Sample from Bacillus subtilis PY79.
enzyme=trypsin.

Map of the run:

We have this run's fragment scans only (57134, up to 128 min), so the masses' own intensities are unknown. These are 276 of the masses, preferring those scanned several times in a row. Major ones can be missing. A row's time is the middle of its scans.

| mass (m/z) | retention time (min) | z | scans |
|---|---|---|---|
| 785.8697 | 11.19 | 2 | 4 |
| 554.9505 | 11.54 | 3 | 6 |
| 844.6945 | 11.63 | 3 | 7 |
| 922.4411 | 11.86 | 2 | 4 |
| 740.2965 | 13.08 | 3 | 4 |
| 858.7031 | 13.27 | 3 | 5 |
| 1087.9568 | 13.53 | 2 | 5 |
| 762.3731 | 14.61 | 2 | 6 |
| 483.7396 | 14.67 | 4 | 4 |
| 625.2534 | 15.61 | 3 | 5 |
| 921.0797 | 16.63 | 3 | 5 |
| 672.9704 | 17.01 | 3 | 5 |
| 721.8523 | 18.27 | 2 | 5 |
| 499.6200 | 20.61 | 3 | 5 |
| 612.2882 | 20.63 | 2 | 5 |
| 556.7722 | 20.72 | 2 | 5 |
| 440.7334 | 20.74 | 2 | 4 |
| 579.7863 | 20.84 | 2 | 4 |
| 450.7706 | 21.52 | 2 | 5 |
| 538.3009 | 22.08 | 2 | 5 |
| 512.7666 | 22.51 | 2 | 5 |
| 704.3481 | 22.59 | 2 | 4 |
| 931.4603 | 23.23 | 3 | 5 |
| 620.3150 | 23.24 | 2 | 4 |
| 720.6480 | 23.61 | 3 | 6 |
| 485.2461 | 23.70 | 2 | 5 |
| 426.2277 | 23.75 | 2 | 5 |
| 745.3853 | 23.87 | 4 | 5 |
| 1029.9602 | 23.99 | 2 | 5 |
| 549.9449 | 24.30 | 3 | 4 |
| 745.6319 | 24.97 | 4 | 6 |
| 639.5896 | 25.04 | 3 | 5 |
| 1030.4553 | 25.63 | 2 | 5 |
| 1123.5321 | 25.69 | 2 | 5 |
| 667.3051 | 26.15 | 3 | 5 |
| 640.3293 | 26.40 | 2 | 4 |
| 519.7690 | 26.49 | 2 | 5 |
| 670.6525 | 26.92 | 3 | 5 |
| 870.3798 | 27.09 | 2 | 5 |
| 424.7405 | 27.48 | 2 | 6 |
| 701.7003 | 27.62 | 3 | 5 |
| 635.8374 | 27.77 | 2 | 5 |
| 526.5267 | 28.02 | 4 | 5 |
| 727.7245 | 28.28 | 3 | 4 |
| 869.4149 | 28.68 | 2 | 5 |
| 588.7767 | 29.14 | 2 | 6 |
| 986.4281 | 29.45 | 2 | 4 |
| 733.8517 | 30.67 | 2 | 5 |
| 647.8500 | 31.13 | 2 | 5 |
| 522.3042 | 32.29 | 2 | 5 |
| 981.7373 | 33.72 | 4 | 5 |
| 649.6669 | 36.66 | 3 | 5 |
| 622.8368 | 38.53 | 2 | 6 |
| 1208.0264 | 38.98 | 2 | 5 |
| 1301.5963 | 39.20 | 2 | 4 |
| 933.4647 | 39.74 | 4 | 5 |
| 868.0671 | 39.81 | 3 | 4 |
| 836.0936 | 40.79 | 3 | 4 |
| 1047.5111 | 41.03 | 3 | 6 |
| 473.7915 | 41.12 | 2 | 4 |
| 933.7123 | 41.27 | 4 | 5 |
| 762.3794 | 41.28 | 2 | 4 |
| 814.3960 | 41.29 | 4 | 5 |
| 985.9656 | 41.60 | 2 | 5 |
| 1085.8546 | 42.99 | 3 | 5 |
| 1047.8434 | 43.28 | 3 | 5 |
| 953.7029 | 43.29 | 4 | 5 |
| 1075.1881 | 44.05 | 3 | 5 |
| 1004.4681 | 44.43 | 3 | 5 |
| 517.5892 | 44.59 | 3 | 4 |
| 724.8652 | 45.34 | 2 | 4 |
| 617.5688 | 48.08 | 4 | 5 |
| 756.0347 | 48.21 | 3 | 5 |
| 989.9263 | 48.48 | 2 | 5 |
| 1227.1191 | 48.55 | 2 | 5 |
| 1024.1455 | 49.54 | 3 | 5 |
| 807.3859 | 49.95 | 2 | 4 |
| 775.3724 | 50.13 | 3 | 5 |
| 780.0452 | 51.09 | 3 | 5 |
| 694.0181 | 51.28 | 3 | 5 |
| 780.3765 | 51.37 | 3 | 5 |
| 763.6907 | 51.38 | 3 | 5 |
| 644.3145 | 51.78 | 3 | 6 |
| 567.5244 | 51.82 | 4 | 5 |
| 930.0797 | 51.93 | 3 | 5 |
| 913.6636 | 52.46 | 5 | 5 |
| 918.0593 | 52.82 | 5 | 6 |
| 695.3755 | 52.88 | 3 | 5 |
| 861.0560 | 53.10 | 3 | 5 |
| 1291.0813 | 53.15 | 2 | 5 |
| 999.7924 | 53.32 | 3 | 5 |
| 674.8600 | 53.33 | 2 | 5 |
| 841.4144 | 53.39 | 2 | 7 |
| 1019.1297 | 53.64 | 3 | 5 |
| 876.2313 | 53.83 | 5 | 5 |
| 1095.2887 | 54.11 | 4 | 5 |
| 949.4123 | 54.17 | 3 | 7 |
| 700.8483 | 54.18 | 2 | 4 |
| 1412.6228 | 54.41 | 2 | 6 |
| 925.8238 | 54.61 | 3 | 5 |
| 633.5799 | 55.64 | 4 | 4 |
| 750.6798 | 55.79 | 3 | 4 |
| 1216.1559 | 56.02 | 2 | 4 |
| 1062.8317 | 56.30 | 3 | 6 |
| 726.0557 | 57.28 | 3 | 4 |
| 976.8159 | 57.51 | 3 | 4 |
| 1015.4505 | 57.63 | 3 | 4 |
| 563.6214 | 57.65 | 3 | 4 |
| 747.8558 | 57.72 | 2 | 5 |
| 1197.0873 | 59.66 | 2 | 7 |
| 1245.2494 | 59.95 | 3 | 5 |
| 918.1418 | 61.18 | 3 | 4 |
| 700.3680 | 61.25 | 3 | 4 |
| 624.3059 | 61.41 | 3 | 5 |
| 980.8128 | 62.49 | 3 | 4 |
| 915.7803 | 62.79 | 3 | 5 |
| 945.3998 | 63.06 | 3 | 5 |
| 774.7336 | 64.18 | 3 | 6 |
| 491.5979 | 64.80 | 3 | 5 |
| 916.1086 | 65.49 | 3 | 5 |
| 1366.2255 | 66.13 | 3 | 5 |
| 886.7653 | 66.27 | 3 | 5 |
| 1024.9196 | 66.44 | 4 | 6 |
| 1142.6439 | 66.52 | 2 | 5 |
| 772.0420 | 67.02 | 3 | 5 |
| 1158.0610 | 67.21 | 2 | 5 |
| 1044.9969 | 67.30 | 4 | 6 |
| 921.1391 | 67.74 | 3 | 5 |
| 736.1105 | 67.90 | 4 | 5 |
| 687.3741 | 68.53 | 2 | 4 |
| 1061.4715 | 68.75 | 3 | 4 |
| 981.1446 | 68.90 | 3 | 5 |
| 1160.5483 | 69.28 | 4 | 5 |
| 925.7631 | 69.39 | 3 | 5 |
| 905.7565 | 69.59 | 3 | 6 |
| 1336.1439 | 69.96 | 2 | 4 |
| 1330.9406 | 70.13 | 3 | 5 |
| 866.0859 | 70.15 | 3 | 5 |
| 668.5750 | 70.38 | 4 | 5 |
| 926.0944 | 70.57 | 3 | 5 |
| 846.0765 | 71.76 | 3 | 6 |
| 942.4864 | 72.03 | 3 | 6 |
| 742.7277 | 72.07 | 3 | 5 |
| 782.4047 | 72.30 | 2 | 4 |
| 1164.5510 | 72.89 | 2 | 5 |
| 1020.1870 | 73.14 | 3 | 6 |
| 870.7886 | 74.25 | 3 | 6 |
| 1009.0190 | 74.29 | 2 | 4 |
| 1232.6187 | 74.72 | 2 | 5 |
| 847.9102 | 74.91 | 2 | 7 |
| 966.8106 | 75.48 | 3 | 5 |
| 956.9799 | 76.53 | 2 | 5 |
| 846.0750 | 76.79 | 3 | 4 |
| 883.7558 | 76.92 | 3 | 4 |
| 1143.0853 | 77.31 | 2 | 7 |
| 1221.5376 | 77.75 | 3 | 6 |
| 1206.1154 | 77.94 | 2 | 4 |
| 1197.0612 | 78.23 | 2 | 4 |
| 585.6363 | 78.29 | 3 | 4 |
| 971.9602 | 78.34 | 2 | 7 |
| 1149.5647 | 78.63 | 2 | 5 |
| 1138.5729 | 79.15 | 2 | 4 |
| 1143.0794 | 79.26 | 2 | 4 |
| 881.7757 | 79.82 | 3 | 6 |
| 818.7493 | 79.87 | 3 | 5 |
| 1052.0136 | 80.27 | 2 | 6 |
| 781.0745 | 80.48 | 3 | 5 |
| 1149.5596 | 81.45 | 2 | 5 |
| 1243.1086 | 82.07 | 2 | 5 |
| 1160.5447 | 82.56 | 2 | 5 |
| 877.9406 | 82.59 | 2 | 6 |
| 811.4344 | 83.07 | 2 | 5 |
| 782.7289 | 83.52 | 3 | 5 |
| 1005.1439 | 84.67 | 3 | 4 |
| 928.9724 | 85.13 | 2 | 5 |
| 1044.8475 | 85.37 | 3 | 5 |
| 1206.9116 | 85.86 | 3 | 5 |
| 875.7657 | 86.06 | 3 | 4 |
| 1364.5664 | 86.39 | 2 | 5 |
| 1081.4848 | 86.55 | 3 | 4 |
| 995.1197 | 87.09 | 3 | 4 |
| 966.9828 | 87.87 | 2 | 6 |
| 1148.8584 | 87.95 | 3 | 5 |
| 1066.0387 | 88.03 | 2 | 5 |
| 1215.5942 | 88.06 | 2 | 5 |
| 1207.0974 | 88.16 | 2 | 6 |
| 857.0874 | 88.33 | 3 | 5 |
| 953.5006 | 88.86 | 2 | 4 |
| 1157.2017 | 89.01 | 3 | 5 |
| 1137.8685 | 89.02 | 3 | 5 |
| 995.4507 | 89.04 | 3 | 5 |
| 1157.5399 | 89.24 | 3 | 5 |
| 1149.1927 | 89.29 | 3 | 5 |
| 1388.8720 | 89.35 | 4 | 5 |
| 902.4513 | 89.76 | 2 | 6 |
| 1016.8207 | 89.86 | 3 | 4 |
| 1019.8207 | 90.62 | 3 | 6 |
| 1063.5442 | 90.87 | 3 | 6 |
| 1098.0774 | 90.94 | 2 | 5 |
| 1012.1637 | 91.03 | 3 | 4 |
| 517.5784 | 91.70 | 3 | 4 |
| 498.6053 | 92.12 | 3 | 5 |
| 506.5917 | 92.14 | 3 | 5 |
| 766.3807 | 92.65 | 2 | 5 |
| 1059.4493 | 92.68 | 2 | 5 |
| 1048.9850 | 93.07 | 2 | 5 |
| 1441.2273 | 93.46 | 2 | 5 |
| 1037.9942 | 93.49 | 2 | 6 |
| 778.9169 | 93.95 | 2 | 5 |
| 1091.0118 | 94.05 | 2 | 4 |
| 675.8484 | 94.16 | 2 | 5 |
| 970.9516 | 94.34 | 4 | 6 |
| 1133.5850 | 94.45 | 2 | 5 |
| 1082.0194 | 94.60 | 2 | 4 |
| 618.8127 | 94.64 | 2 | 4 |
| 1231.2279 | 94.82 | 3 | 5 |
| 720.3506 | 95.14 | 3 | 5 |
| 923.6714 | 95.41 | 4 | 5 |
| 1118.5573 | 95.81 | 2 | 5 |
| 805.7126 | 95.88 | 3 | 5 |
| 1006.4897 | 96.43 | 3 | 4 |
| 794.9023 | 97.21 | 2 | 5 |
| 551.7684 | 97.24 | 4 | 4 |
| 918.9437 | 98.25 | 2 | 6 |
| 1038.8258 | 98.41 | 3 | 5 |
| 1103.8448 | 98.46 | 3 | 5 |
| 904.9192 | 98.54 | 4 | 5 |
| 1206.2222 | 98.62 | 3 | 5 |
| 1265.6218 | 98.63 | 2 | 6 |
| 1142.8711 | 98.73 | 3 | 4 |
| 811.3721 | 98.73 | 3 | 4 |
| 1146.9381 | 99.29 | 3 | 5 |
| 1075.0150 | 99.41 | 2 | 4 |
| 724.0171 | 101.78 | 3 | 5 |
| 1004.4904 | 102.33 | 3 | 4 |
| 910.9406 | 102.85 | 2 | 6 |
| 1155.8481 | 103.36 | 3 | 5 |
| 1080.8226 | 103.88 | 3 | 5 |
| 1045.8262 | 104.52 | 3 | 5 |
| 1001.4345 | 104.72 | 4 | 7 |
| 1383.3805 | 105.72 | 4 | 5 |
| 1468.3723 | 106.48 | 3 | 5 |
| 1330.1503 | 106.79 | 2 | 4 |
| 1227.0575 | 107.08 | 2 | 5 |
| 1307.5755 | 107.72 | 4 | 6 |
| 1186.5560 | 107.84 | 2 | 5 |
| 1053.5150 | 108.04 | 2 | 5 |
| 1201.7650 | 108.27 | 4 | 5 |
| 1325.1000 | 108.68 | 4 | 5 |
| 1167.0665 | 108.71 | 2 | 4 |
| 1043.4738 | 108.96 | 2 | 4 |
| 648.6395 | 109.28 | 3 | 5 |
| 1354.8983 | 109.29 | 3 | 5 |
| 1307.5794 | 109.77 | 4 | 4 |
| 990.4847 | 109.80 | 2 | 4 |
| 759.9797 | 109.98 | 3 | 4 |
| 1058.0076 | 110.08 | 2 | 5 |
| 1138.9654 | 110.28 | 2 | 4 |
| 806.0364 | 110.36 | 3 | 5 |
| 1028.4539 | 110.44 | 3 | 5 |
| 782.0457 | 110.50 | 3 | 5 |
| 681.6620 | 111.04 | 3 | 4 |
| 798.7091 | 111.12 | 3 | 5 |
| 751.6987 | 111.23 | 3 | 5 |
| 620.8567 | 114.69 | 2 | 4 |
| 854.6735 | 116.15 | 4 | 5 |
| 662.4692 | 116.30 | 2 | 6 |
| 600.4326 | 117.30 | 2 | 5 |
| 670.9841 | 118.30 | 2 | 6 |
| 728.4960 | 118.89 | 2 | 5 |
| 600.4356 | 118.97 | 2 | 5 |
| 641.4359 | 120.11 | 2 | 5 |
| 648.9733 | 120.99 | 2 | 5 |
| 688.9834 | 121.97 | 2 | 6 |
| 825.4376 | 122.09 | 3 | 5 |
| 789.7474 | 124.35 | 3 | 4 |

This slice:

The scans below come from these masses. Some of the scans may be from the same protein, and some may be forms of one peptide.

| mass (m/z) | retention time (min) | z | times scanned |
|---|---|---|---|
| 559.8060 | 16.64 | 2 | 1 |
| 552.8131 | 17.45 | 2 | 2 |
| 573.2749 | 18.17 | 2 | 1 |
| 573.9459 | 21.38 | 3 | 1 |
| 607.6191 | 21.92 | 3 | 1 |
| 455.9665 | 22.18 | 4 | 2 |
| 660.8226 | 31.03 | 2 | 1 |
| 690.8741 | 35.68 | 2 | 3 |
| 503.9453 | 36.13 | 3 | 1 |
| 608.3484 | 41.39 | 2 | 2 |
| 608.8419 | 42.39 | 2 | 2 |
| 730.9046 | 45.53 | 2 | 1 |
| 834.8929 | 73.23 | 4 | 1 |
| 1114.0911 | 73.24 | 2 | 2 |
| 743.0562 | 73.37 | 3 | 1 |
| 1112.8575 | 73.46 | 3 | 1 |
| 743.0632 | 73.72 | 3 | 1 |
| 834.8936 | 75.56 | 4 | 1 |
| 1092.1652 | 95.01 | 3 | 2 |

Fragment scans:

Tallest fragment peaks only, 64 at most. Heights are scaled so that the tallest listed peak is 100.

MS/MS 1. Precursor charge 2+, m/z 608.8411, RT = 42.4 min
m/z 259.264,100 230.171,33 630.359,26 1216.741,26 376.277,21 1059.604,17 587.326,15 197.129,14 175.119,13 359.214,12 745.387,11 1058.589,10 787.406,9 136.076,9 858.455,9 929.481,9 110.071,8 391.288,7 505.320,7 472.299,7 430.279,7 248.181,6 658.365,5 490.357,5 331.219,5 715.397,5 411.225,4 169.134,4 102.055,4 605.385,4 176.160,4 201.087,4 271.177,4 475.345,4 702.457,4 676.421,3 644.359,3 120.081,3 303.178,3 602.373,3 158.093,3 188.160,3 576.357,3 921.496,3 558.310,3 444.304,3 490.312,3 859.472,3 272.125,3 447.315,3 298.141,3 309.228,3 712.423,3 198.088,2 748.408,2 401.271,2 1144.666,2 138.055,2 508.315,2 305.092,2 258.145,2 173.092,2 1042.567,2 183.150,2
Fragment matches:
175.119,y1
430.279,y4
630.359,y6
745.387,y7
359.214,b1
472.299,b2
587.326,b3
658.365,b4
787.406,b5
929.481,b7
1042.567,b8
158.093,y1-NH3
271.177,y2-NH3
331.219,a1
444.304,a2
272.125,int(AEA)
102.055,imm(E)
230.171,whole tag
Sequence: [TMT6plex]-EIN[Deamidated]AEAALR
Conf.: 0.99

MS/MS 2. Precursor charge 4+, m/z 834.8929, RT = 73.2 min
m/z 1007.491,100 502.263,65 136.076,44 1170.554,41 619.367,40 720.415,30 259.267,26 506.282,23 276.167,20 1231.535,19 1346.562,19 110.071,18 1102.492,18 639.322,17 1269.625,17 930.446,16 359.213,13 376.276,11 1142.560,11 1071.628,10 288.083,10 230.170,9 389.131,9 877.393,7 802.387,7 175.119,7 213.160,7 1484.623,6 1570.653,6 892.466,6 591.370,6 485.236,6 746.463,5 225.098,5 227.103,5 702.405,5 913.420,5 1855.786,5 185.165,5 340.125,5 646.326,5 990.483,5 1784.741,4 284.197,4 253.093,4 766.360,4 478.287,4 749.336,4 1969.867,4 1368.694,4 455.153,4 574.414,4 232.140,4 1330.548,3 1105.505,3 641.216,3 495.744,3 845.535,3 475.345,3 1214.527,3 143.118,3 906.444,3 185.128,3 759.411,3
Fragment matches:
175.119,y1
276.167,y2
502.263,y4
639.322,y5
802.387,y6
930.446,y7
1102.492,y9
1231.535,y10
1346.562,y11
1570.653,y13
1784.741,y15
1855.786,y16
359.213,b1
506.282,b2
619.367,b3
720.415,b4
892.466,b6
1007.491,b7
1170.554,b8
1269.625,b9
1368.694,b10
485.236,y4-NH3
913.420,y7-NH3
702.405,b4-H2O
478.287,a2
591.370,a3
1142.560,a8
185.128,int(LA)
185.165,int(VL-CO)
213.160,int(VL)
225.098,int(SH)
227.103,int(PE)
253.093,int(HD)
284.197,int(VLA)
288.083,int(N[Deamidated]GD)
340.125,int(DSH)
389.131,int(TN[Deamidated]GD)
455.153,int(DSHD)
110.071,imm(H)
136.076,imm(Y)
230.170,whole tag
Sequence: [TMT6plex]-EFITN[Deamidated]GDYVVLAVDSHDEGDQYHPETR
Conf.: 0.95

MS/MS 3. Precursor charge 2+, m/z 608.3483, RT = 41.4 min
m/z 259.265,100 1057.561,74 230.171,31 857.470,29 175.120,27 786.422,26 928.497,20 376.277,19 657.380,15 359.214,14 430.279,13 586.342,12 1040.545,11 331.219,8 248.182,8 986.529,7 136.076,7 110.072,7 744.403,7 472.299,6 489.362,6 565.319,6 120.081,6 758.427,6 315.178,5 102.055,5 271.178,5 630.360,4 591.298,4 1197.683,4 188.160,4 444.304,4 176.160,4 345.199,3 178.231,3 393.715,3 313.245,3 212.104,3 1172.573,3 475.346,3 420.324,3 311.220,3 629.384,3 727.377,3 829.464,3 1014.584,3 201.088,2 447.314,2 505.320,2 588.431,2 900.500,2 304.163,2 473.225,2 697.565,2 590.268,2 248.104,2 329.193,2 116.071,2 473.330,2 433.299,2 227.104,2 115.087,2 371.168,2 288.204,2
Relative to scan 1, this peptide measures about 0.99 Da lighter. Shared peaks include scan 1's b1, b2, y1, y4 and y6. Shifted by that mass: scan 1's b3 to 586.342, b4 to 657.380, b5 to 786.422, b7 to 928.497, y7 to 744.403.
Fragment matches:
175.120,y1
288.204,y2
430.279,y4
630.360,y6
744.403,y7
359.214,b1
472.299,b2
586.342,b3
657.380,b4
786.422,b5
928.497,b7
271.178,y2-NH3
727.377,y7-NH3
331.219,a1
444.304,a2
629.384,a4
758.427,a5
900.500,a7
102.055,imm(E)
230.171,whole tag
Sequence: [TMT6plex]-EINAEAALR
Conf.: 0.99

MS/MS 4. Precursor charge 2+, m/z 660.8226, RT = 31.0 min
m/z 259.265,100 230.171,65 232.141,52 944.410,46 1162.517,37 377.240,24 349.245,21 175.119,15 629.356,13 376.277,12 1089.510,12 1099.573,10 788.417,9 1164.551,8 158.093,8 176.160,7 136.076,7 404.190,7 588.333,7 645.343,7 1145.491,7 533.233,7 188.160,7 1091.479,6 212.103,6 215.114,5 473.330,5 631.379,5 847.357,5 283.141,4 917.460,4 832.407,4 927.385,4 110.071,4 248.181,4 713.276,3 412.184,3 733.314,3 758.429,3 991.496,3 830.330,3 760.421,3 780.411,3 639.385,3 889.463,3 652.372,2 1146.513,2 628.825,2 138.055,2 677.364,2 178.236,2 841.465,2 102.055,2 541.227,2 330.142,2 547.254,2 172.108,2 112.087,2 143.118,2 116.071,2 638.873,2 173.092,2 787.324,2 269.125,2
Fragment matches:
175.119,y1
232.141,y2
404.190,y4
533.233,y5
733.314,y7
847.357,y8
944.410,y9
377.240,b1
588.333,b3
788.417,b5
917.460,b6
1089.510,b8
158.093,y1-NH3
215.114,y2-NH3
330.142,y3-NH3
830.330,y8-NH3
927.385,y9-NH3
349.245,a1
760.421,a5
889.463,a6
283.141,int(PNA)
412.184,int(PNAE)
541.227,int(PNAEE)
102.055,imm(E)
112.087,imm(R-NH3)
230.171,whole tag
Sequence: [TMT6plex]-FPNAEEGDGR
Conf.: 0.99

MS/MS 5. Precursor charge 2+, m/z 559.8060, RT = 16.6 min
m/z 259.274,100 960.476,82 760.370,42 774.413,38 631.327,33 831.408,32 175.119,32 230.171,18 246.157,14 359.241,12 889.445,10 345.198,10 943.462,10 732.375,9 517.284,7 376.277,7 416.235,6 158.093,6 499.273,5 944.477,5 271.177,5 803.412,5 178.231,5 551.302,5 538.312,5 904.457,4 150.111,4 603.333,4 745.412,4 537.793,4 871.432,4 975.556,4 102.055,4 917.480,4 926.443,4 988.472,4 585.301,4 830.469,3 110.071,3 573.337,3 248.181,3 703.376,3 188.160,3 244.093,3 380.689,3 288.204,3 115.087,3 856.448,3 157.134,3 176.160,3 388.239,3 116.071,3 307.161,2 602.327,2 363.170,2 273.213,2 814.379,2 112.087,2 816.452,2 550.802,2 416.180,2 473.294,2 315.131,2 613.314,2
Fragment matches:
175.119,y1
288.204,y2
359.241,y3
602.327,y5
703.376,y6
774.413,y7
345.198,b1
416.235,b2
517.284,b3
631.327,b4
760.370,b5
831.408,b6
158.093,y1-NH3
271.177,y2-NH3
585.301,y5-NH3
499.273,b3-H2O
613.314,b4-H2O
814.379,b6-NH3
388.239,a2
603.333,a4
732.375,a5
803.412,a6
550.802,precursor-H2O++
244.093,int(NE)
315.131,int(NEA)
416.180,int(ATNE)
102.055,imm(E)
112.087,imm(R-NH3)
230.171,whole tag
Sequence: [TMT6plex]-DATNEAIR
Conf.: 0.99

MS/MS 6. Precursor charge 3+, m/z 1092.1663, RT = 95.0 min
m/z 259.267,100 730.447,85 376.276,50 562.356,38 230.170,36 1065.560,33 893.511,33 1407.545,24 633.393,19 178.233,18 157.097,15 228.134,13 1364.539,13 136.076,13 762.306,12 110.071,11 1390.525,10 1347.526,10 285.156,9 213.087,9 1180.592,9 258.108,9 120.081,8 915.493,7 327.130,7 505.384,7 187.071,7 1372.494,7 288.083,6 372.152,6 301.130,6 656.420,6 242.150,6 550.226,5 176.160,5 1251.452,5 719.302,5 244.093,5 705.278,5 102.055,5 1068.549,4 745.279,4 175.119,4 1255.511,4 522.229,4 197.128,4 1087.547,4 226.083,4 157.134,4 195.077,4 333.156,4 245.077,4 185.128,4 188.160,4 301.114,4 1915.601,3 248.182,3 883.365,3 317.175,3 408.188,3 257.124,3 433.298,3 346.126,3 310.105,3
Fragment matches: no ion series assigned
Sequence: unidentified

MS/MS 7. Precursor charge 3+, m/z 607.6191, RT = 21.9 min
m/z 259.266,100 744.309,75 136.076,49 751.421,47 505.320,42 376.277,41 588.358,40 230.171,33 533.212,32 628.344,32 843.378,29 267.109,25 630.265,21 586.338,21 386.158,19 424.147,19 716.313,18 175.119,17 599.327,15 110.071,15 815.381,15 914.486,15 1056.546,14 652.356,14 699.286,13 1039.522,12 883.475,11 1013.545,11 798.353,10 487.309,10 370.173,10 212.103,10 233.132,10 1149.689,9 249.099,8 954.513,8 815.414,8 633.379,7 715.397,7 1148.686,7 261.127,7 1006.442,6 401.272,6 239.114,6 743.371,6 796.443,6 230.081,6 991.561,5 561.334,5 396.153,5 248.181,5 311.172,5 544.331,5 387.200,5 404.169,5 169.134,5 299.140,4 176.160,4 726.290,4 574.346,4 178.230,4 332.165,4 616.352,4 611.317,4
Fragment matches:
376.277,y1
505.320,y2
652.356,y3
815.414,y4
267.109,b2
404.169,b3
533.212,b4
630.265,b5
744.309,b6
843.378,b7
1006.442,b8
487.309,y2-H2O
588.358,y3-CH4SO
751.421,y4-CH4SO
914.486,y5-CH4SO
249.099,b2-H2O
386.158,b3-H2O
239.114,a2
716.313,a6
815.381,a7
212.103,int(PN)
311.172,int(PNV)
396.153,int(EHE)
110.071,imm(H)
136.076,imm(Y)
230.171,whole tag
Sequence: HEHEPNVYYM[Oxidation]EK[TMT6plex]
Conf.: 0.99

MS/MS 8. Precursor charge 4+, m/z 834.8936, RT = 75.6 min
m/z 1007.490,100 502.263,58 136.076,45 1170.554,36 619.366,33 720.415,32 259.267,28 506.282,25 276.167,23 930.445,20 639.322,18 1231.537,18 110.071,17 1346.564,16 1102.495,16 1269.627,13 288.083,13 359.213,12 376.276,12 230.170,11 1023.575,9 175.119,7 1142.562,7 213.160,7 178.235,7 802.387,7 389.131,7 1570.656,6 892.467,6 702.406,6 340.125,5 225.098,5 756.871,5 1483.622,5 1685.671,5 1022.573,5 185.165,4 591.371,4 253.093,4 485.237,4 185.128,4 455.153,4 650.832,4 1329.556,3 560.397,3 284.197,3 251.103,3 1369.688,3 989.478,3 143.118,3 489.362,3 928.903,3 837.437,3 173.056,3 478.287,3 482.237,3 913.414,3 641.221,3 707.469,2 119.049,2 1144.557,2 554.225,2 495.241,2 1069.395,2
The same precursor as scan 2, but 2 min later. The peaks in common include that scan's y4, y5, y6, y7, y9, y10, y11 and y13.
Fragment matches:
175.119,y1
276.167,y2
502.263,y4
639.322,y5
802.387,y6
930.445,y7
1102.495,y9
1231.537,y10
1346.564,y11
1483.622,y12
1570.656,y13
1685.671,y14
359.213,b1
506.282,b2
619.366,b3
720.415,b4
892.467,b6
1007.490,b7
1170.554,b8
1269.627,b9
485.237,y4-NH3
913.414,y7-NH3
702.406,b4-H2O
989.478,b7-H2O
478.287,a2
591.371,a3
1142.562,a8
173.056,int(N[Deamidated]G)
185.128,int(LA)
185.165,int(VL-CO)
213.160,int(VL)
225.098,int(SH)
253.093,int(HD)
284.197,int(VLA)
288.083,int(N[Deamidated]GD)
340.125,int(DSH)
389.131,int(TN[Deamidated]GD)
455.153,int(DSHD)
110.071,imm(H)
136.076,imm(Y)
230.170,whole tag
Sequence: [TMT6plex]-EFITN[Deamidated]GDYVVLAVDSHDEGDQYHPETR
Conf.: 0.95

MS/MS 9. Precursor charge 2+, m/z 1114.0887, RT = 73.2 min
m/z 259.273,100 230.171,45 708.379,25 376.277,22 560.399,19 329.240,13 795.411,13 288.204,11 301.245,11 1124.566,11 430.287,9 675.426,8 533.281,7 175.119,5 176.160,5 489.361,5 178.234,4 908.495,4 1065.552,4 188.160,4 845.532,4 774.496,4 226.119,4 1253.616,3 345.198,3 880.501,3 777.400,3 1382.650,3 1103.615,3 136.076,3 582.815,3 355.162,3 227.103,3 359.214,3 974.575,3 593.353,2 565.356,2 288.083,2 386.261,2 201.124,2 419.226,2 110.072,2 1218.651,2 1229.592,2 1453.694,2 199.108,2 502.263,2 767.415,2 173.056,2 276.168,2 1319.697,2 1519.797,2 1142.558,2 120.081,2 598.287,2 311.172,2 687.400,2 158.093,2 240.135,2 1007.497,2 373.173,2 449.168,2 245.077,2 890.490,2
Fragment matches:
376.277,y1
489.361,y2
560.399,y3
675.426,y4
774.496,y5
845.532,y6
974.575,y7
1103.615,y8
1218.651,y9
1319.697,y10
1519.797,y12
329.240,b1
430.287,b2
593.353,b3
708.379,b4
795.411,b5
908.495,b6
1124.566,b8
1253.616,b9
1382.650,b10
1453.694,b11
777.400,b5-H2O
890.490,b6-H2O
301.245,a1
565.356,a3
767.415,a5
880.501,a6
201.124,int(SI)
245.077,int(DE)
136.076,imm(Y)
230.171,whole tag
Sequence: [TMT6plex]-VTYDSITDEEAVDALK[TMT6plex]
Conf.: 0.99

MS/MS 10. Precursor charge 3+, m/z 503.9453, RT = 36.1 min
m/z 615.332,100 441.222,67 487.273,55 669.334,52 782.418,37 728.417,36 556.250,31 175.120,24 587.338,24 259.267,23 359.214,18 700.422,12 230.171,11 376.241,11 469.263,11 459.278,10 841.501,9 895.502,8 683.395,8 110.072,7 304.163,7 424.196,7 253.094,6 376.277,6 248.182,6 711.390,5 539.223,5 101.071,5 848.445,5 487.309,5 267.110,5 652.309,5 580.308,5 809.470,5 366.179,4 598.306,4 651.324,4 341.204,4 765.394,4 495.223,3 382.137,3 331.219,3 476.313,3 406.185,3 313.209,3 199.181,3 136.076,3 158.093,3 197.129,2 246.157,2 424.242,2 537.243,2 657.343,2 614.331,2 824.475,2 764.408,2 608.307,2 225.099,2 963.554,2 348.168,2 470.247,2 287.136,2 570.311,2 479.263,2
Fragment matches:
175.120,y1
304.163,y2
441.222,y3
556.250,y4
669.334,y5
782.418,y6
895.502,y7
359.214,b1
487.273,b2
615.332,b3
728.417,b4
841.501,b5
158.093,y1-NH3
287.136,y2-NH3
424.196,y3-NH3
539.223,y4-NH3
651.324,y5-H2O
652.309,y5-NH3
764.408,y6-H2O
765.394,y6-NH3
469.263,b2-H2O
470.247,b2-NH3
598.306,b3-NH3
711.390,b4-NH3
824.475,b5-NH3
331.219,a1
459.278,a2
587.338,a3
700.422,a4
225.099,int(DH-CO)
253.094,int(DH)
267.110,int(HE)
366.179,int(LDH)
382.137,int(DHE)
479.263,int(LLDH)
495.223,int(LDHE)
101.071,imm(Q)
110.072,imm(H)
230.171,whole tag
Sequence: [TMT6plex]-EQQLLLDHER
Conf.: 0.99

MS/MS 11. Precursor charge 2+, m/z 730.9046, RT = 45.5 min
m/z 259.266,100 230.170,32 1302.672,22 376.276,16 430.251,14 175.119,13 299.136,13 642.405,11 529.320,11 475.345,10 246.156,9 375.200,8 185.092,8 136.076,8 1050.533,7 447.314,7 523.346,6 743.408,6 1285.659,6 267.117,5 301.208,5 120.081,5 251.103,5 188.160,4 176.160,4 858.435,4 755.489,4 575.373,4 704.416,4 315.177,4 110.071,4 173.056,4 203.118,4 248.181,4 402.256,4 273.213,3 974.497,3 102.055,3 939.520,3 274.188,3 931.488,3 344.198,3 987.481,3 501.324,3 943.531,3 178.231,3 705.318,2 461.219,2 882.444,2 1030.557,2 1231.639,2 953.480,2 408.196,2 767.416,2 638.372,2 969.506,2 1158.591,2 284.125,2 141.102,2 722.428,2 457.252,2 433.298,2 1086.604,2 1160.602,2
Fragment matches:
175.119,y1
246.156,y2
375.200,y3
705.318,y6
931.488,y8
1030.557,y9
301.208,b1
430.251,b2
529.320,b3
642.405,b4
755.489,b5
273.213,a1
402.256,a2
501.324,a3
102.055,imm(E)
230.170,whole tag
Sequence: [TMT6plex]-AEVLLTNDEAR with an M+1 precursor
Conf.: 0.99

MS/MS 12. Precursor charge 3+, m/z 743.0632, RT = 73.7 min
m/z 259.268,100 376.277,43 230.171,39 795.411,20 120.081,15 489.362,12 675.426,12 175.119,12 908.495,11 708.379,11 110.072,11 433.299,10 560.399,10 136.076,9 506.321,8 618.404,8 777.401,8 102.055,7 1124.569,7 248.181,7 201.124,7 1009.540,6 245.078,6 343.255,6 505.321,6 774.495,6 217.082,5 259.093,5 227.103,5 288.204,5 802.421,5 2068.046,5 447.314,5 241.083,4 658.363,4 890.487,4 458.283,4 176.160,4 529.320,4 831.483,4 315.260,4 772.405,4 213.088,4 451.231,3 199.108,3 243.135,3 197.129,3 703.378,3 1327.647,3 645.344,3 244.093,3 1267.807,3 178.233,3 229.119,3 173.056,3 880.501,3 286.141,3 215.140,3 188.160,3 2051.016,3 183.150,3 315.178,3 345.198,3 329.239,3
Same neutral mass as scan 9, in a different charge state. The peaks in common include scan 9's b5, b6, b8, y1, y2, y3, y4 and y5.
Fragment matches:
376.277,y1
489.362,y2
560.399,y3
675.426,y4
774.495,y5
329.239,b1
708.379,b4
795.411,b5
908.495,b6
1009.540,b7
1124.569,b8
777.401,b5-H2O
890.487,b6-H2O
880.501,a6
286.141,int(AVD)
102.055,imm(E)
136.076,imm(Y)
230.171,whole tag
Sequence: [TMT6plex]-VTYDSITDEEAVDALK[TMT6plex]
Conf.: 0.99

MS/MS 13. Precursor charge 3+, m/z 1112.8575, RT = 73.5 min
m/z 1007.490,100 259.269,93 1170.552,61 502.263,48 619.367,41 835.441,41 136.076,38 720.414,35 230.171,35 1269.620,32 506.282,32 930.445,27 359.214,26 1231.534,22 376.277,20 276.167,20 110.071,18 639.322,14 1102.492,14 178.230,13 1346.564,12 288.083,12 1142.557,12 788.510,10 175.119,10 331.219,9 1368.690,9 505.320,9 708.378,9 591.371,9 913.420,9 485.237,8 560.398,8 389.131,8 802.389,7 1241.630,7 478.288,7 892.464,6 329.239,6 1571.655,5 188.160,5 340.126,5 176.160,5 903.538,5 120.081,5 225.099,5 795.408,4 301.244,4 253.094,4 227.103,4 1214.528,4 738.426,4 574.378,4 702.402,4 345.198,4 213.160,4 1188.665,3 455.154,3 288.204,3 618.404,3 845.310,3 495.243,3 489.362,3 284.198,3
The same neutral mass as scan 8, in a different charge state, but 2 min earlier. The peaks in common include scan 8's y2, y4, y5, y6, y7, y9, y10 and y11.
Fragment matches:
175.119,y1
276.167,y2
502.263,y4
639.322,y5
802.389,y6
930.445,y7
1102.492,y9
1231.534,y10
1346.564,y11
359.214,b1
506.282,b2
619.367,b3
720.414,b4
835.441,b5
892.464,b6
1007.490,b7
1170.552,b8
1269.620,b9
1368.690,b10
485.237,y4-NH3
913.420,y7-NH3
702.402,b4-H2O
331.219,a1
478.288,a2
591.371,a3
1142.557,a8
1241.630,a9
213.160,int(VL)
225.099,int(SH)
227.103,int(PE)
253.094,int(HD)
284.198,int(VLA)
288.083,int(N[Deamidated]GD)
340.126,int(DSH)
389.131,int(TN[Deamidated]GD)
455.154,int(DSHD)
110.071,imm(H)
120.081,imm(F)
136.076,imm(Y)
230.171,whole tag
Sequence: [TMT6plex]-EFITN[Deamidated]GDYVVLAVDSHDEGDQYHPETR
Conf.: 0.99

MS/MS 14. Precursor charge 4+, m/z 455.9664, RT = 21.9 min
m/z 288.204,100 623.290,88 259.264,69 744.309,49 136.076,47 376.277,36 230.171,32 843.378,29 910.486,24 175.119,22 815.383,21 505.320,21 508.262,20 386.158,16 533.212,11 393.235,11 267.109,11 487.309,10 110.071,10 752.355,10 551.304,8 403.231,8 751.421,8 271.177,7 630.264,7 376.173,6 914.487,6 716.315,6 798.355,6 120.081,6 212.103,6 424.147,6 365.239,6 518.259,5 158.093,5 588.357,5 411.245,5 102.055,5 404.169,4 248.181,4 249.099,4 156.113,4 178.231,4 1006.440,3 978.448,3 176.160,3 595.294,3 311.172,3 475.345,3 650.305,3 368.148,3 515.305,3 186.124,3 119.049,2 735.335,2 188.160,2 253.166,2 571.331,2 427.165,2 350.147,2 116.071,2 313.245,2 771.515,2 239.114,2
Same neutral mass as scan 7, at another charge and at about the same time. The peaks in common include that scan's b3, b4, b5, b6, b7, b8, y1 and y2.
Fragment matches:
376.277,y1
505.320,y2
253.166,y2++
267.109,b2
404.169,b3
533.212,b4
630.264,b5
744.309,b6
843.378,b7
1006.440,b8
487.309,y2-H2O
588.357,y3-CH4SO
751.421,y4-CH4SO
914.487,y5-CH4SO
249.099,b2-H2O
386.158,b3-H2O
239.114,a2
376.173,a3
716.315,a6
815.383,a7
978.448,a8
311.172,int(PNV)
102.055,imm(E)
110.071,imm(H)
136.076,imm(Y)
230.171,whole tag
Sequence: HEHEPNVYYM[Oxidation]EK[TMT6plex]
Conf.: 0.99

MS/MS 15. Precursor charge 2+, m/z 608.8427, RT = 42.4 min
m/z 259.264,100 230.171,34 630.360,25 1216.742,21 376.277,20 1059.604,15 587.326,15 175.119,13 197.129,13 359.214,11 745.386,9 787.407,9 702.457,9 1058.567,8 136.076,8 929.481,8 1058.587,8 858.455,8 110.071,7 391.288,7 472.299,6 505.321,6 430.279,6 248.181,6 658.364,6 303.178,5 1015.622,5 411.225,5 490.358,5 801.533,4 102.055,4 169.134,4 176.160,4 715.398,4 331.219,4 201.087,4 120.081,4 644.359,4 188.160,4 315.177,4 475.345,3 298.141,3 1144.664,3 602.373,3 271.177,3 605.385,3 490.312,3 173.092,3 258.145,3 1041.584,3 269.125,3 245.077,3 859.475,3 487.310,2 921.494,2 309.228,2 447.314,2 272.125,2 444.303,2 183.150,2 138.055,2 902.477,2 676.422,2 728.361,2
The same precursor as scan 1 and at about the same time. Recurring here: scan 1's b3, b4, b5, b7, y1, y4, y6 and y7.
Fragment matches:
175.119,y1
430.279,y4
630.360,y6
745.386,y7
359.214,b1
472.299,b2
587.326,b3
658.364,b4
787.407,b5
929.481,b7
271.177,y2-NH3
728.361,y7-NH3
331.219,a1
444.303,a2
272.125,int(AEA)
102.055,imm(E)
230.171,whole tag
Sequence: [TMT6plex]-EIN[Deamidated]AEAALR
Conf.: 0.99

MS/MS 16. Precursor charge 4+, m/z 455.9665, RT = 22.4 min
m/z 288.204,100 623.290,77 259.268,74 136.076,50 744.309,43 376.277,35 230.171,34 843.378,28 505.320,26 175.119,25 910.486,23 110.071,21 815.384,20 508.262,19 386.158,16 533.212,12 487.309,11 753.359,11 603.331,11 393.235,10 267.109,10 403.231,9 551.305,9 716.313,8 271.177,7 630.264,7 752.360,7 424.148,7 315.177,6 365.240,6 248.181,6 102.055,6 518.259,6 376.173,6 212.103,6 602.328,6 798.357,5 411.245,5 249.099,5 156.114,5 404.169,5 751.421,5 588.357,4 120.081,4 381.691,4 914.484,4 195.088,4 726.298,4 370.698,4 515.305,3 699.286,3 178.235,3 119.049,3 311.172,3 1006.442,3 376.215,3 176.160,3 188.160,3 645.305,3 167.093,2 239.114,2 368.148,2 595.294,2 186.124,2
Same precursor as scan 14. The peaks in common include scan 14's b3, b4, b5, b6, b7, b8, y1 and y2.
Fragment matches:
376.277,y1
505.320,y2
267.109,b2
404.169,b3
533.212,b4
630.264,b5
744.309,b6
843.378,b7
1006.442,b8
487.309,y2-H2O
588.357,y3-CH4SO
751.421,y4-CH4SO
914.484,y5-CH4SO
249.099,b2-H2O
386.158,b3-H2O
726.298,b6-H2O
239.114,a2
376.173,a3
716.313,a6
815.384,a7
311.172,int(PNV)
102.055,imm(E)
110.071,imm(H)
136.076,imm(Y)
230.171,whole tag
Sequence: HEHEPNVYYM[Oxidation]EK[TMT6plex]
Conf.: 0.99

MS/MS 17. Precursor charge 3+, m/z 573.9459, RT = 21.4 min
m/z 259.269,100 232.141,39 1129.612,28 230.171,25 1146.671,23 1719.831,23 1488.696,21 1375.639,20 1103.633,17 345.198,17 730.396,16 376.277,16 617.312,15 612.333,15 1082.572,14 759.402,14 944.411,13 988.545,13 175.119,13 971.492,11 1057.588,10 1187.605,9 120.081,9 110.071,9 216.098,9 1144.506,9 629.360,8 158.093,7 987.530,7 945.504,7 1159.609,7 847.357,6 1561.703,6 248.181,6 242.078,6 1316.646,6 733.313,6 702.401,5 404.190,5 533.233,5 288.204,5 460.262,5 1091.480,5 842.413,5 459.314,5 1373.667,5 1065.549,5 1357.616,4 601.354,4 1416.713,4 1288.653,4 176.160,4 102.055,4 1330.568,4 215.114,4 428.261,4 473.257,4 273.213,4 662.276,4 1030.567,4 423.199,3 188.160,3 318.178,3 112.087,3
Compared with scan 4, this peptide measures about 399.19 Da heavier. Recurring here: scan 4's y1, y2, y4, y5, y7, y8 and y9. Shifted by that mass: that scan's b3 to 987.530 (b6 here), b5 to 1187.605 (b8 here), b6 to 1316.646 (b9 here), b8 to 1488.696 (b11 here).
Fragment matches:
175.119,y1
232.141,y2
404.190,y4
533.233,y5
662.276,y6
733.313,y7
847.357,y8
944.411,y9
1091.480,y10
1375.639,y12
345.198,b1
473.257,b2
629.360,b3
987.530,b6
1187.605,b8
1316.646,b9
1373.667,b10
1488.696,b11
158.093,y1-NH3
215.114,y2-NH3
612.333,b3-NH3
759.402,b4-NH3
1159.609,a8
1288.653,a9
1719.831,precursor
102.055,imm(E)
112.087,imm(R-NH3)
120.081,imm(F)
230.171,whole tag
Sequence: [TMT6plex]-DQRFPNAEEGDGR
Conf.: 0.99

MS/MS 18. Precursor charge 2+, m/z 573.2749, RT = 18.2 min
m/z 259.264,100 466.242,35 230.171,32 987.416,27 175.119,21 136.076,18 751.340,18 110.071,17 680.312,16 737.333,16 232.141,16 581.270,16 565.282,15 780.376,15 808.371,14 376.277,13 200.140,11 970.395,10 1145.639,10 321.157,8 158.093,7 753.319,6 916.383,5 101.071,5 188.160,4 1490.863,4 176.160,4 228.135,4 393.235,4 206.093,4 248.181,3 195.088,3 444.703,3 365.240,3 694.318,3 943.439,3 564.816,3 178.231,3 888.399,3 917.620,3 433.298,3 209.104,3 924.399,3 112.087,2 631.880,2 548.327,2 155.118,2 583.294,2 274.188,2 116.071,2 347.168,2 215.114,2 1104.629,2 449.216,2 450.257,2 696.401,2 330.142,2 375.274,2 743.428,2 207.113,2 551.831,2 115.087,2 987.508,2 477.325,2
Fragment matches:
175.119,y1
466.242,y4
581.270,y5
753.319,y7
393.235,b1
450.257,b2
565.282,b3
680.312,b4
737.333,b5
808.371,b6
158.093,y1-NH3
321.157,y2-NH3
449.216,y4-NH3
365.240,a1
780.376,a6
112.087,imm(R-NH3)
136.076,imm(Y)
230.171,whole tag
Sequence: [TMT6plex]-YGDDGAYR
Conf.: 0.99

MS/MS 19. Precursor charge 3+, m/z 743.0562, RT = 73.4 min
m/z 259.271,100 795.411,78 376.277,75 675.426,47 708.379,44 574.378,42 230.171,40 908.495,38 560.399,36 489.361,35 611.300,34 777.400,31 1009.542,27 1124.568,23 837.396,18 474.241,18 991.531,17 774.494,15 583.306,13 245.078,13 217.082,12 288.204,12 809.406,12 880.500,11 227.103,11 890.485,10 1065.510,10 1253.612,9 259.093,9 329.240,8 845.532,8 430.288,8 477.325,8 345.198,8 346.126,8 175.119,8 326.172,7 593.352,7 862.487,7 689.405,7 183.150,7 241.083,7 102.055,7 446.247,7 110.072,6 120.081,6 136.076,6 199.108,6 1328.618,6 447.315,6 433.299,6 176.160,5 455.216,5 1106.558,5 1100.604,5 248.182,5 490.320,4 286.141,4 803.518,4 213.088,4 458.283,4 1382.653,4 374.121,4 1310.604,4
The same neutral mass as scan 9, in a different charge state and at about the same time. The peaks in common include that scan's b9, b10, y1, y2, y3, y4, y5 and y6.
Fragment matches:
376.277,y1
489.361,y2
560.399,y3
675.426,y4
774.494,y5
845.532,y6
329.240,b1
430.288,b2
593.352,b3
708.379,b4
795.411,b5
908.495,b6
1009.542,b7
1124.568,b8
1253.612,b9
1382.653,b10
809.406,y13-NH3++
777.400,b5-H2O
890.485,b6-H2O
991.531,b7-H2O
1106.558,b8-H2O
880.500,a6
217.082,int(TD)
241.083,int(EE-H2O)
245.078,int(DE)
259.093,int(EE)
286.141,int(AVD)
346.126,int(TDE)
374.121,int(DEE)
102.055,imm(E)
136.076,imm(Y)
230.171,whole tag
Sequence: [TMT6plex]-VTYDSITDEEAVDALK[TMT6plex]
Conf.: 0.90

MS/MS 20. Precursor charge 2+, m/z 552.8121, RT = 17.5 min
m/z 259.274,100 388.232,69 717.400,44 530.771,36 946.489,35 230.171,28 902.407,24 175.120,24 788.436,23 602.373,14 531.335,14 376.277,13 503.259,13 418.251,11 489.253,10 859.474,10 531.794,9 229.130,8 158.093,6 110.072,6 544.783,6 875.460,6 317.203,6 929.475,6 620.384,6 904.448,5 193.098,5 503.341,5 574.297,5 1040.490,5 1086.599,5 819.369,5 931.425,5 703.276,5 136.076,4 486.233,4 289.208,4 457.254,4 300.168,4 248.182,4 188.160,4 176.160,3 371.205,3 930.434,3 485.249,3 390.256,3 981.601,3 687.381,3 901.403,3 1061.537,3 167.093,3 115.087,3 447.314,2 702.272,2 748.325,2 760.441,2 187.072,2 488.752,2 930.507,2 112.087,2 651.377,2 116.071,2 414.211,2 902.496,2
Fragment matches:
175.120,y1
388.232,y4
503.259,y5
574.297,y6
687.381,y7
317.203,b1
418.251,b2
531.335,b3
602.373,b4
717.400,b5
788.436,b6
859.474,b7
930.507,b8
158.093,y1-NH3
229.130,y2-NH3
300.168,y3-NH3
371.205,y4-NH3
486.233,y5-NH3
289.208,a1
390.256,a2
503.341,a3
760.441,a6
187.072,int(AN[Deamidated])
112.087,imm(R-NH3)
230.171,whole tag
Sequence: [TMT6plex]-STIAN[Deamidated]AAAR
Conf.: 0.99

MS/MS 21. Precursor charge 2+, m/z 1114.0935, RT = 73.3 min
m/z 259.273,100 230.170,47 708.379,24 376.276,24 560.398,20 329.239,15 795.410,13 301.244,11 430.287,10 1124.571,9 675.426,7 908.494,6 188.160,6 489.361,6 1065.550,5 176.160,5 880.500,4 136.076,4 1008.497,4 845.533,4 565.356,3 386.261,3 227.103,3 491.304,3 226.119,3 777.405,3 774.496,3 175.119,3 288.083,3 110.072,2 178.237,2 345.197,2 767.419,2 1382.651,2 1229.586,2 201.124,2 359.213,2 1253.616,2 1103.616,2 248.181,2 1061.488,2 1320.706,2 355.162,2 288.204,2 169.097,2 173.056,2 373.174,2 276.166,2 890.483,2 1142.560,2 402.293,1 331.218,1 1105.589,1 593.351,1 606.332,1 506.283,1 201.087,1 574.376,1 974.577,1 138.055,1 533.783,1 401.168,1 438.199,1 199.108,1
Same neutral mass as scan 12, at another charge and at about the same time. Recurring here: that scan's b5, b6, b8, y1, y2, y3, y4 and y5.
Fragment matches:
376.276,y1
489.361,y2
560.398,y3
675.426,y4
774.496,y5
845.533,y6
974.577,y7
1103.616,y8
329.239,b1
430.287,b2
593.351,b3
708.379,b4
795.410,b5
908.494,b6
1124.571,b8
1253.616,b9
1382.651,b10
777.405,b5-H2O
890.483,b6-H2O
301.244,a1
402.293,a2
565.356,a3
767.419,a5
880.500,a6
1105.589,precursor-NH3++
201.087,int(EA)
201.124,int(SI)
136.076,imm(Y)
230.170,whole tag
Sequence: [TMT6plex]-VTYDSITDEEAVDALK[TMT6plex]
Conf.: 0.99

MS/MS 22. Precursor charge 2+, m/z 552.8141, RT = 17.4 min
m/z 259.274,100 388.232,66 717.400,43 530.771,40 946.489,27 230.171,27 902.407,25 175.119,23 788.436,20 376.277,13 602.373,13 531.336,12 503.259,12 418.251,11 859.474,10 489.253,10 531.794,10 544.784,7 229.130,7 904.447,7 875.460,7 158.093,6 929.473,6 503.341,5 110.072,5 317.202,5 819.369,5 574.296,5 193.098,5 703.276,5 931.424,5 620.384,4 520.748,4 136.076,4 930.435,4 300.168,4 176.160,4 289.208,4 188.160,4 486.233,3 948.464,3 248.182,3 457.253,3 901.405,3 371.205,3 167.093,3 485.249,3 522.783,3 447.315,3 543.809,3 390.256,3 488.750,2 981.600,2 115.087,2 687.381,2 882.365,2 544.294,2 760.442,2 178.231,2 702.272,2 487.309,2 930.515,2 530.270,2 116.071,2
The same precursor as scan 20 and at about the same time. The peaks in common include scan 20's b6, b7, b8, y1, y4, y5, y6 and y7.
Fragment matches:
175.119,y1
388.232,y4
503.259,y5
574.296,y6
687.381,y7
317.202,b1
418.251,b2
531.336,b3
602.373,b4
717.400,b5
788.436,b6
859.474,b7
930.515,b8
158.093,y1-NH3
229.130,y2-NH3
300.168,y3-NH3
371.205,y4-NH3
486.233,y5-NH3
289.208,a1
390.256,a2
503.341,a3
760.442,a6
543.809,precursor-H2O++
230.171,whole tag
Sequence: [TMT6plex]-STIAN[Deamidated]AAAR
Conf.: 0.99

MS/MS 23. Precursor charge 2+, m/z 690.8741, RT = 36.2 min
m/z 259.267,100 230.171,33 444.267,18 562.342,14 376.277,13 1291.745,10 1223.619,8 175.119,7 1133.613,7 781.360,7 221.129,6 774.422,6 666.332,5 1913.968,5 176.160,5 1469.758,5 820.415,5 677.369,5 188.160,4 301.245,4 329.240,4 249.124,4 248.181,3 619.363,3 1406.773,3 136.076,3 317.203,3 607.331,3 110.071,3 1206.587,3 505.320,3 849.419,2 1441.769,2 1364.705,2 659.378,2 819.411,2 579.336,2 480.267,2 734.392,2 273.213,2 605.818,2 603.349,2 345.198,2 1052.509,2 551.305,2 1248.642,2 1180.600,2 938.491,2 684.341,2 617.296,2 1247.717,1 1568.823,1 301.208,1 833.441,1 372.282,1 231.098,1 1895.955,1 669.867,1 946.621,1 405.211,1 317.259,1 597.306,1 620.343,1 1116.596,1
Fragment matches:
376.277,y1
505.320,y2
562.342,y3
677.369,y4
774.422,y5
1052.509,y7
329.240,b1
444.267,b2
607.331,b3
819.411,b5
301.245,a1
579.336,a3
136.076,imm(Y)
230.171,whole tag
Sequence: [TMT6plex]-VDYPN[Deamidated]GEK[TMT6plex]
Conf.: 0.99

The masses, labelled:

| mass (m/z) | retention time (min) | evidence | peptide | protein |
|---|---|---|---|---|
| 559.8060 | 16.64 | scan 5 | [TMT6plex]-DATNEAIR | trpB |
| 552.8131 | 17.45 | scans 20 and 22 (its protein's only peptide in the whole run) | [TMT6plex]-STIAN[Deamidated]AAAR | cysC (rests on one peptide) |
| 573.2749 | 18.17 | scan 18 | [TMT6plex]-YGDDGAYR | treA |
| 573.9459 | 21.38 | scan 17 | [TMT6plex]-DQRFPNAEEGDGR | treA |
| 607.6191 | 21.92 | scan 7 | HEHEPNVYYM[Oxidation]EK[TMT6plex] | pncA |
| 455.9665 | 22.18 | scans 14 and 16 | HEHEPNVYYM[Oxidation]EK[TMT6plex] | pncA |
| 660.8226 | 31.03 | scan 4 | [TMT6plex]-FPNAEEGDGR | treA |
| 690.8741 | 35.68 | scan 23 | [TMT6plex]-VDYPN[Deamidated]GEK[TMT6plex] | treA |
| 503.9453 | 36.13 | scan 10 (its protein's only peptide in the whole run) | [TMT6plex]-EQQLLLDHER | yrkL (rests on one peptide) |
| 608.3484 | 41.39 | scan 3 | [TMT6plex]-EINAEAALR | treA |
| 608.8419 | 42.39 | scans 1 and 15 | [TMT6plex]-EIN[Deamidated]AEAALR | treA |
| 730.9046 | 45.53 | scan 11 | [TMT6plex]-AEVLLTNDEAR with an M+1 precursor | treA |
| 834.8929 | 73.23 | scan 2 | [TMT6plex]-EFITN[Deamidated]GDYVVLAVDSHDEGDQYHPETR | pncA |
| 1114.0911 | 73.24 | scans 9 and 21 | [TMT6plex]-VTYDSITDEEAVDALK[TMT6plex] | trpB |
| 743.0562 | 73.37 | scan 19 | [TMT6plex]-VTYDSITDEEAVDALK[TMT6plex] | trpB |
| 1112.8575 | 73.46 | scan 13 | [TMT6plex]-EFITN[Deamidated]GDYVVLAVDSHDEGDQYHPETR | pncA |
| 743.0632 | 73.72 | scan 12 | [TMT6plex]-VTYDSITDEEAVDALK[TMT6plex] | trpB |
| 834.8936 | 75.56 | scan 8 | [TMT6plex]-EFITN[Deamidated]GDYVVLAVDSHDEGDQYHPETR | pncA |
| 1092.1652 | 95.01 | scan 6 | no label | - |

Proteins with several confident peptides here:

- Scans 1, 3, 4, 11, 15, 17, 18 and 23: 6 peptides of Trehalose-6-phosphate hydrolase (treA, P39795). These scans cover residues 211-223, 285-292, 337-344, 446-454 and 529-539 of its 561 residues.
- Scans 2, 7, 8, 13, 14 and 16: 2 peptides of Uncharacterized isochorismatase family protein PncA (pncA, O32091). These scans cover residues 40-66 and 92-103 of its 183 residues.
- Scans 5, 9, 12, 19 and 21: 2 peptides of Tryptophan synthase beta chain (trpB, P07600). These scans cover residues 171-178 and 324-339 of its 400 residues.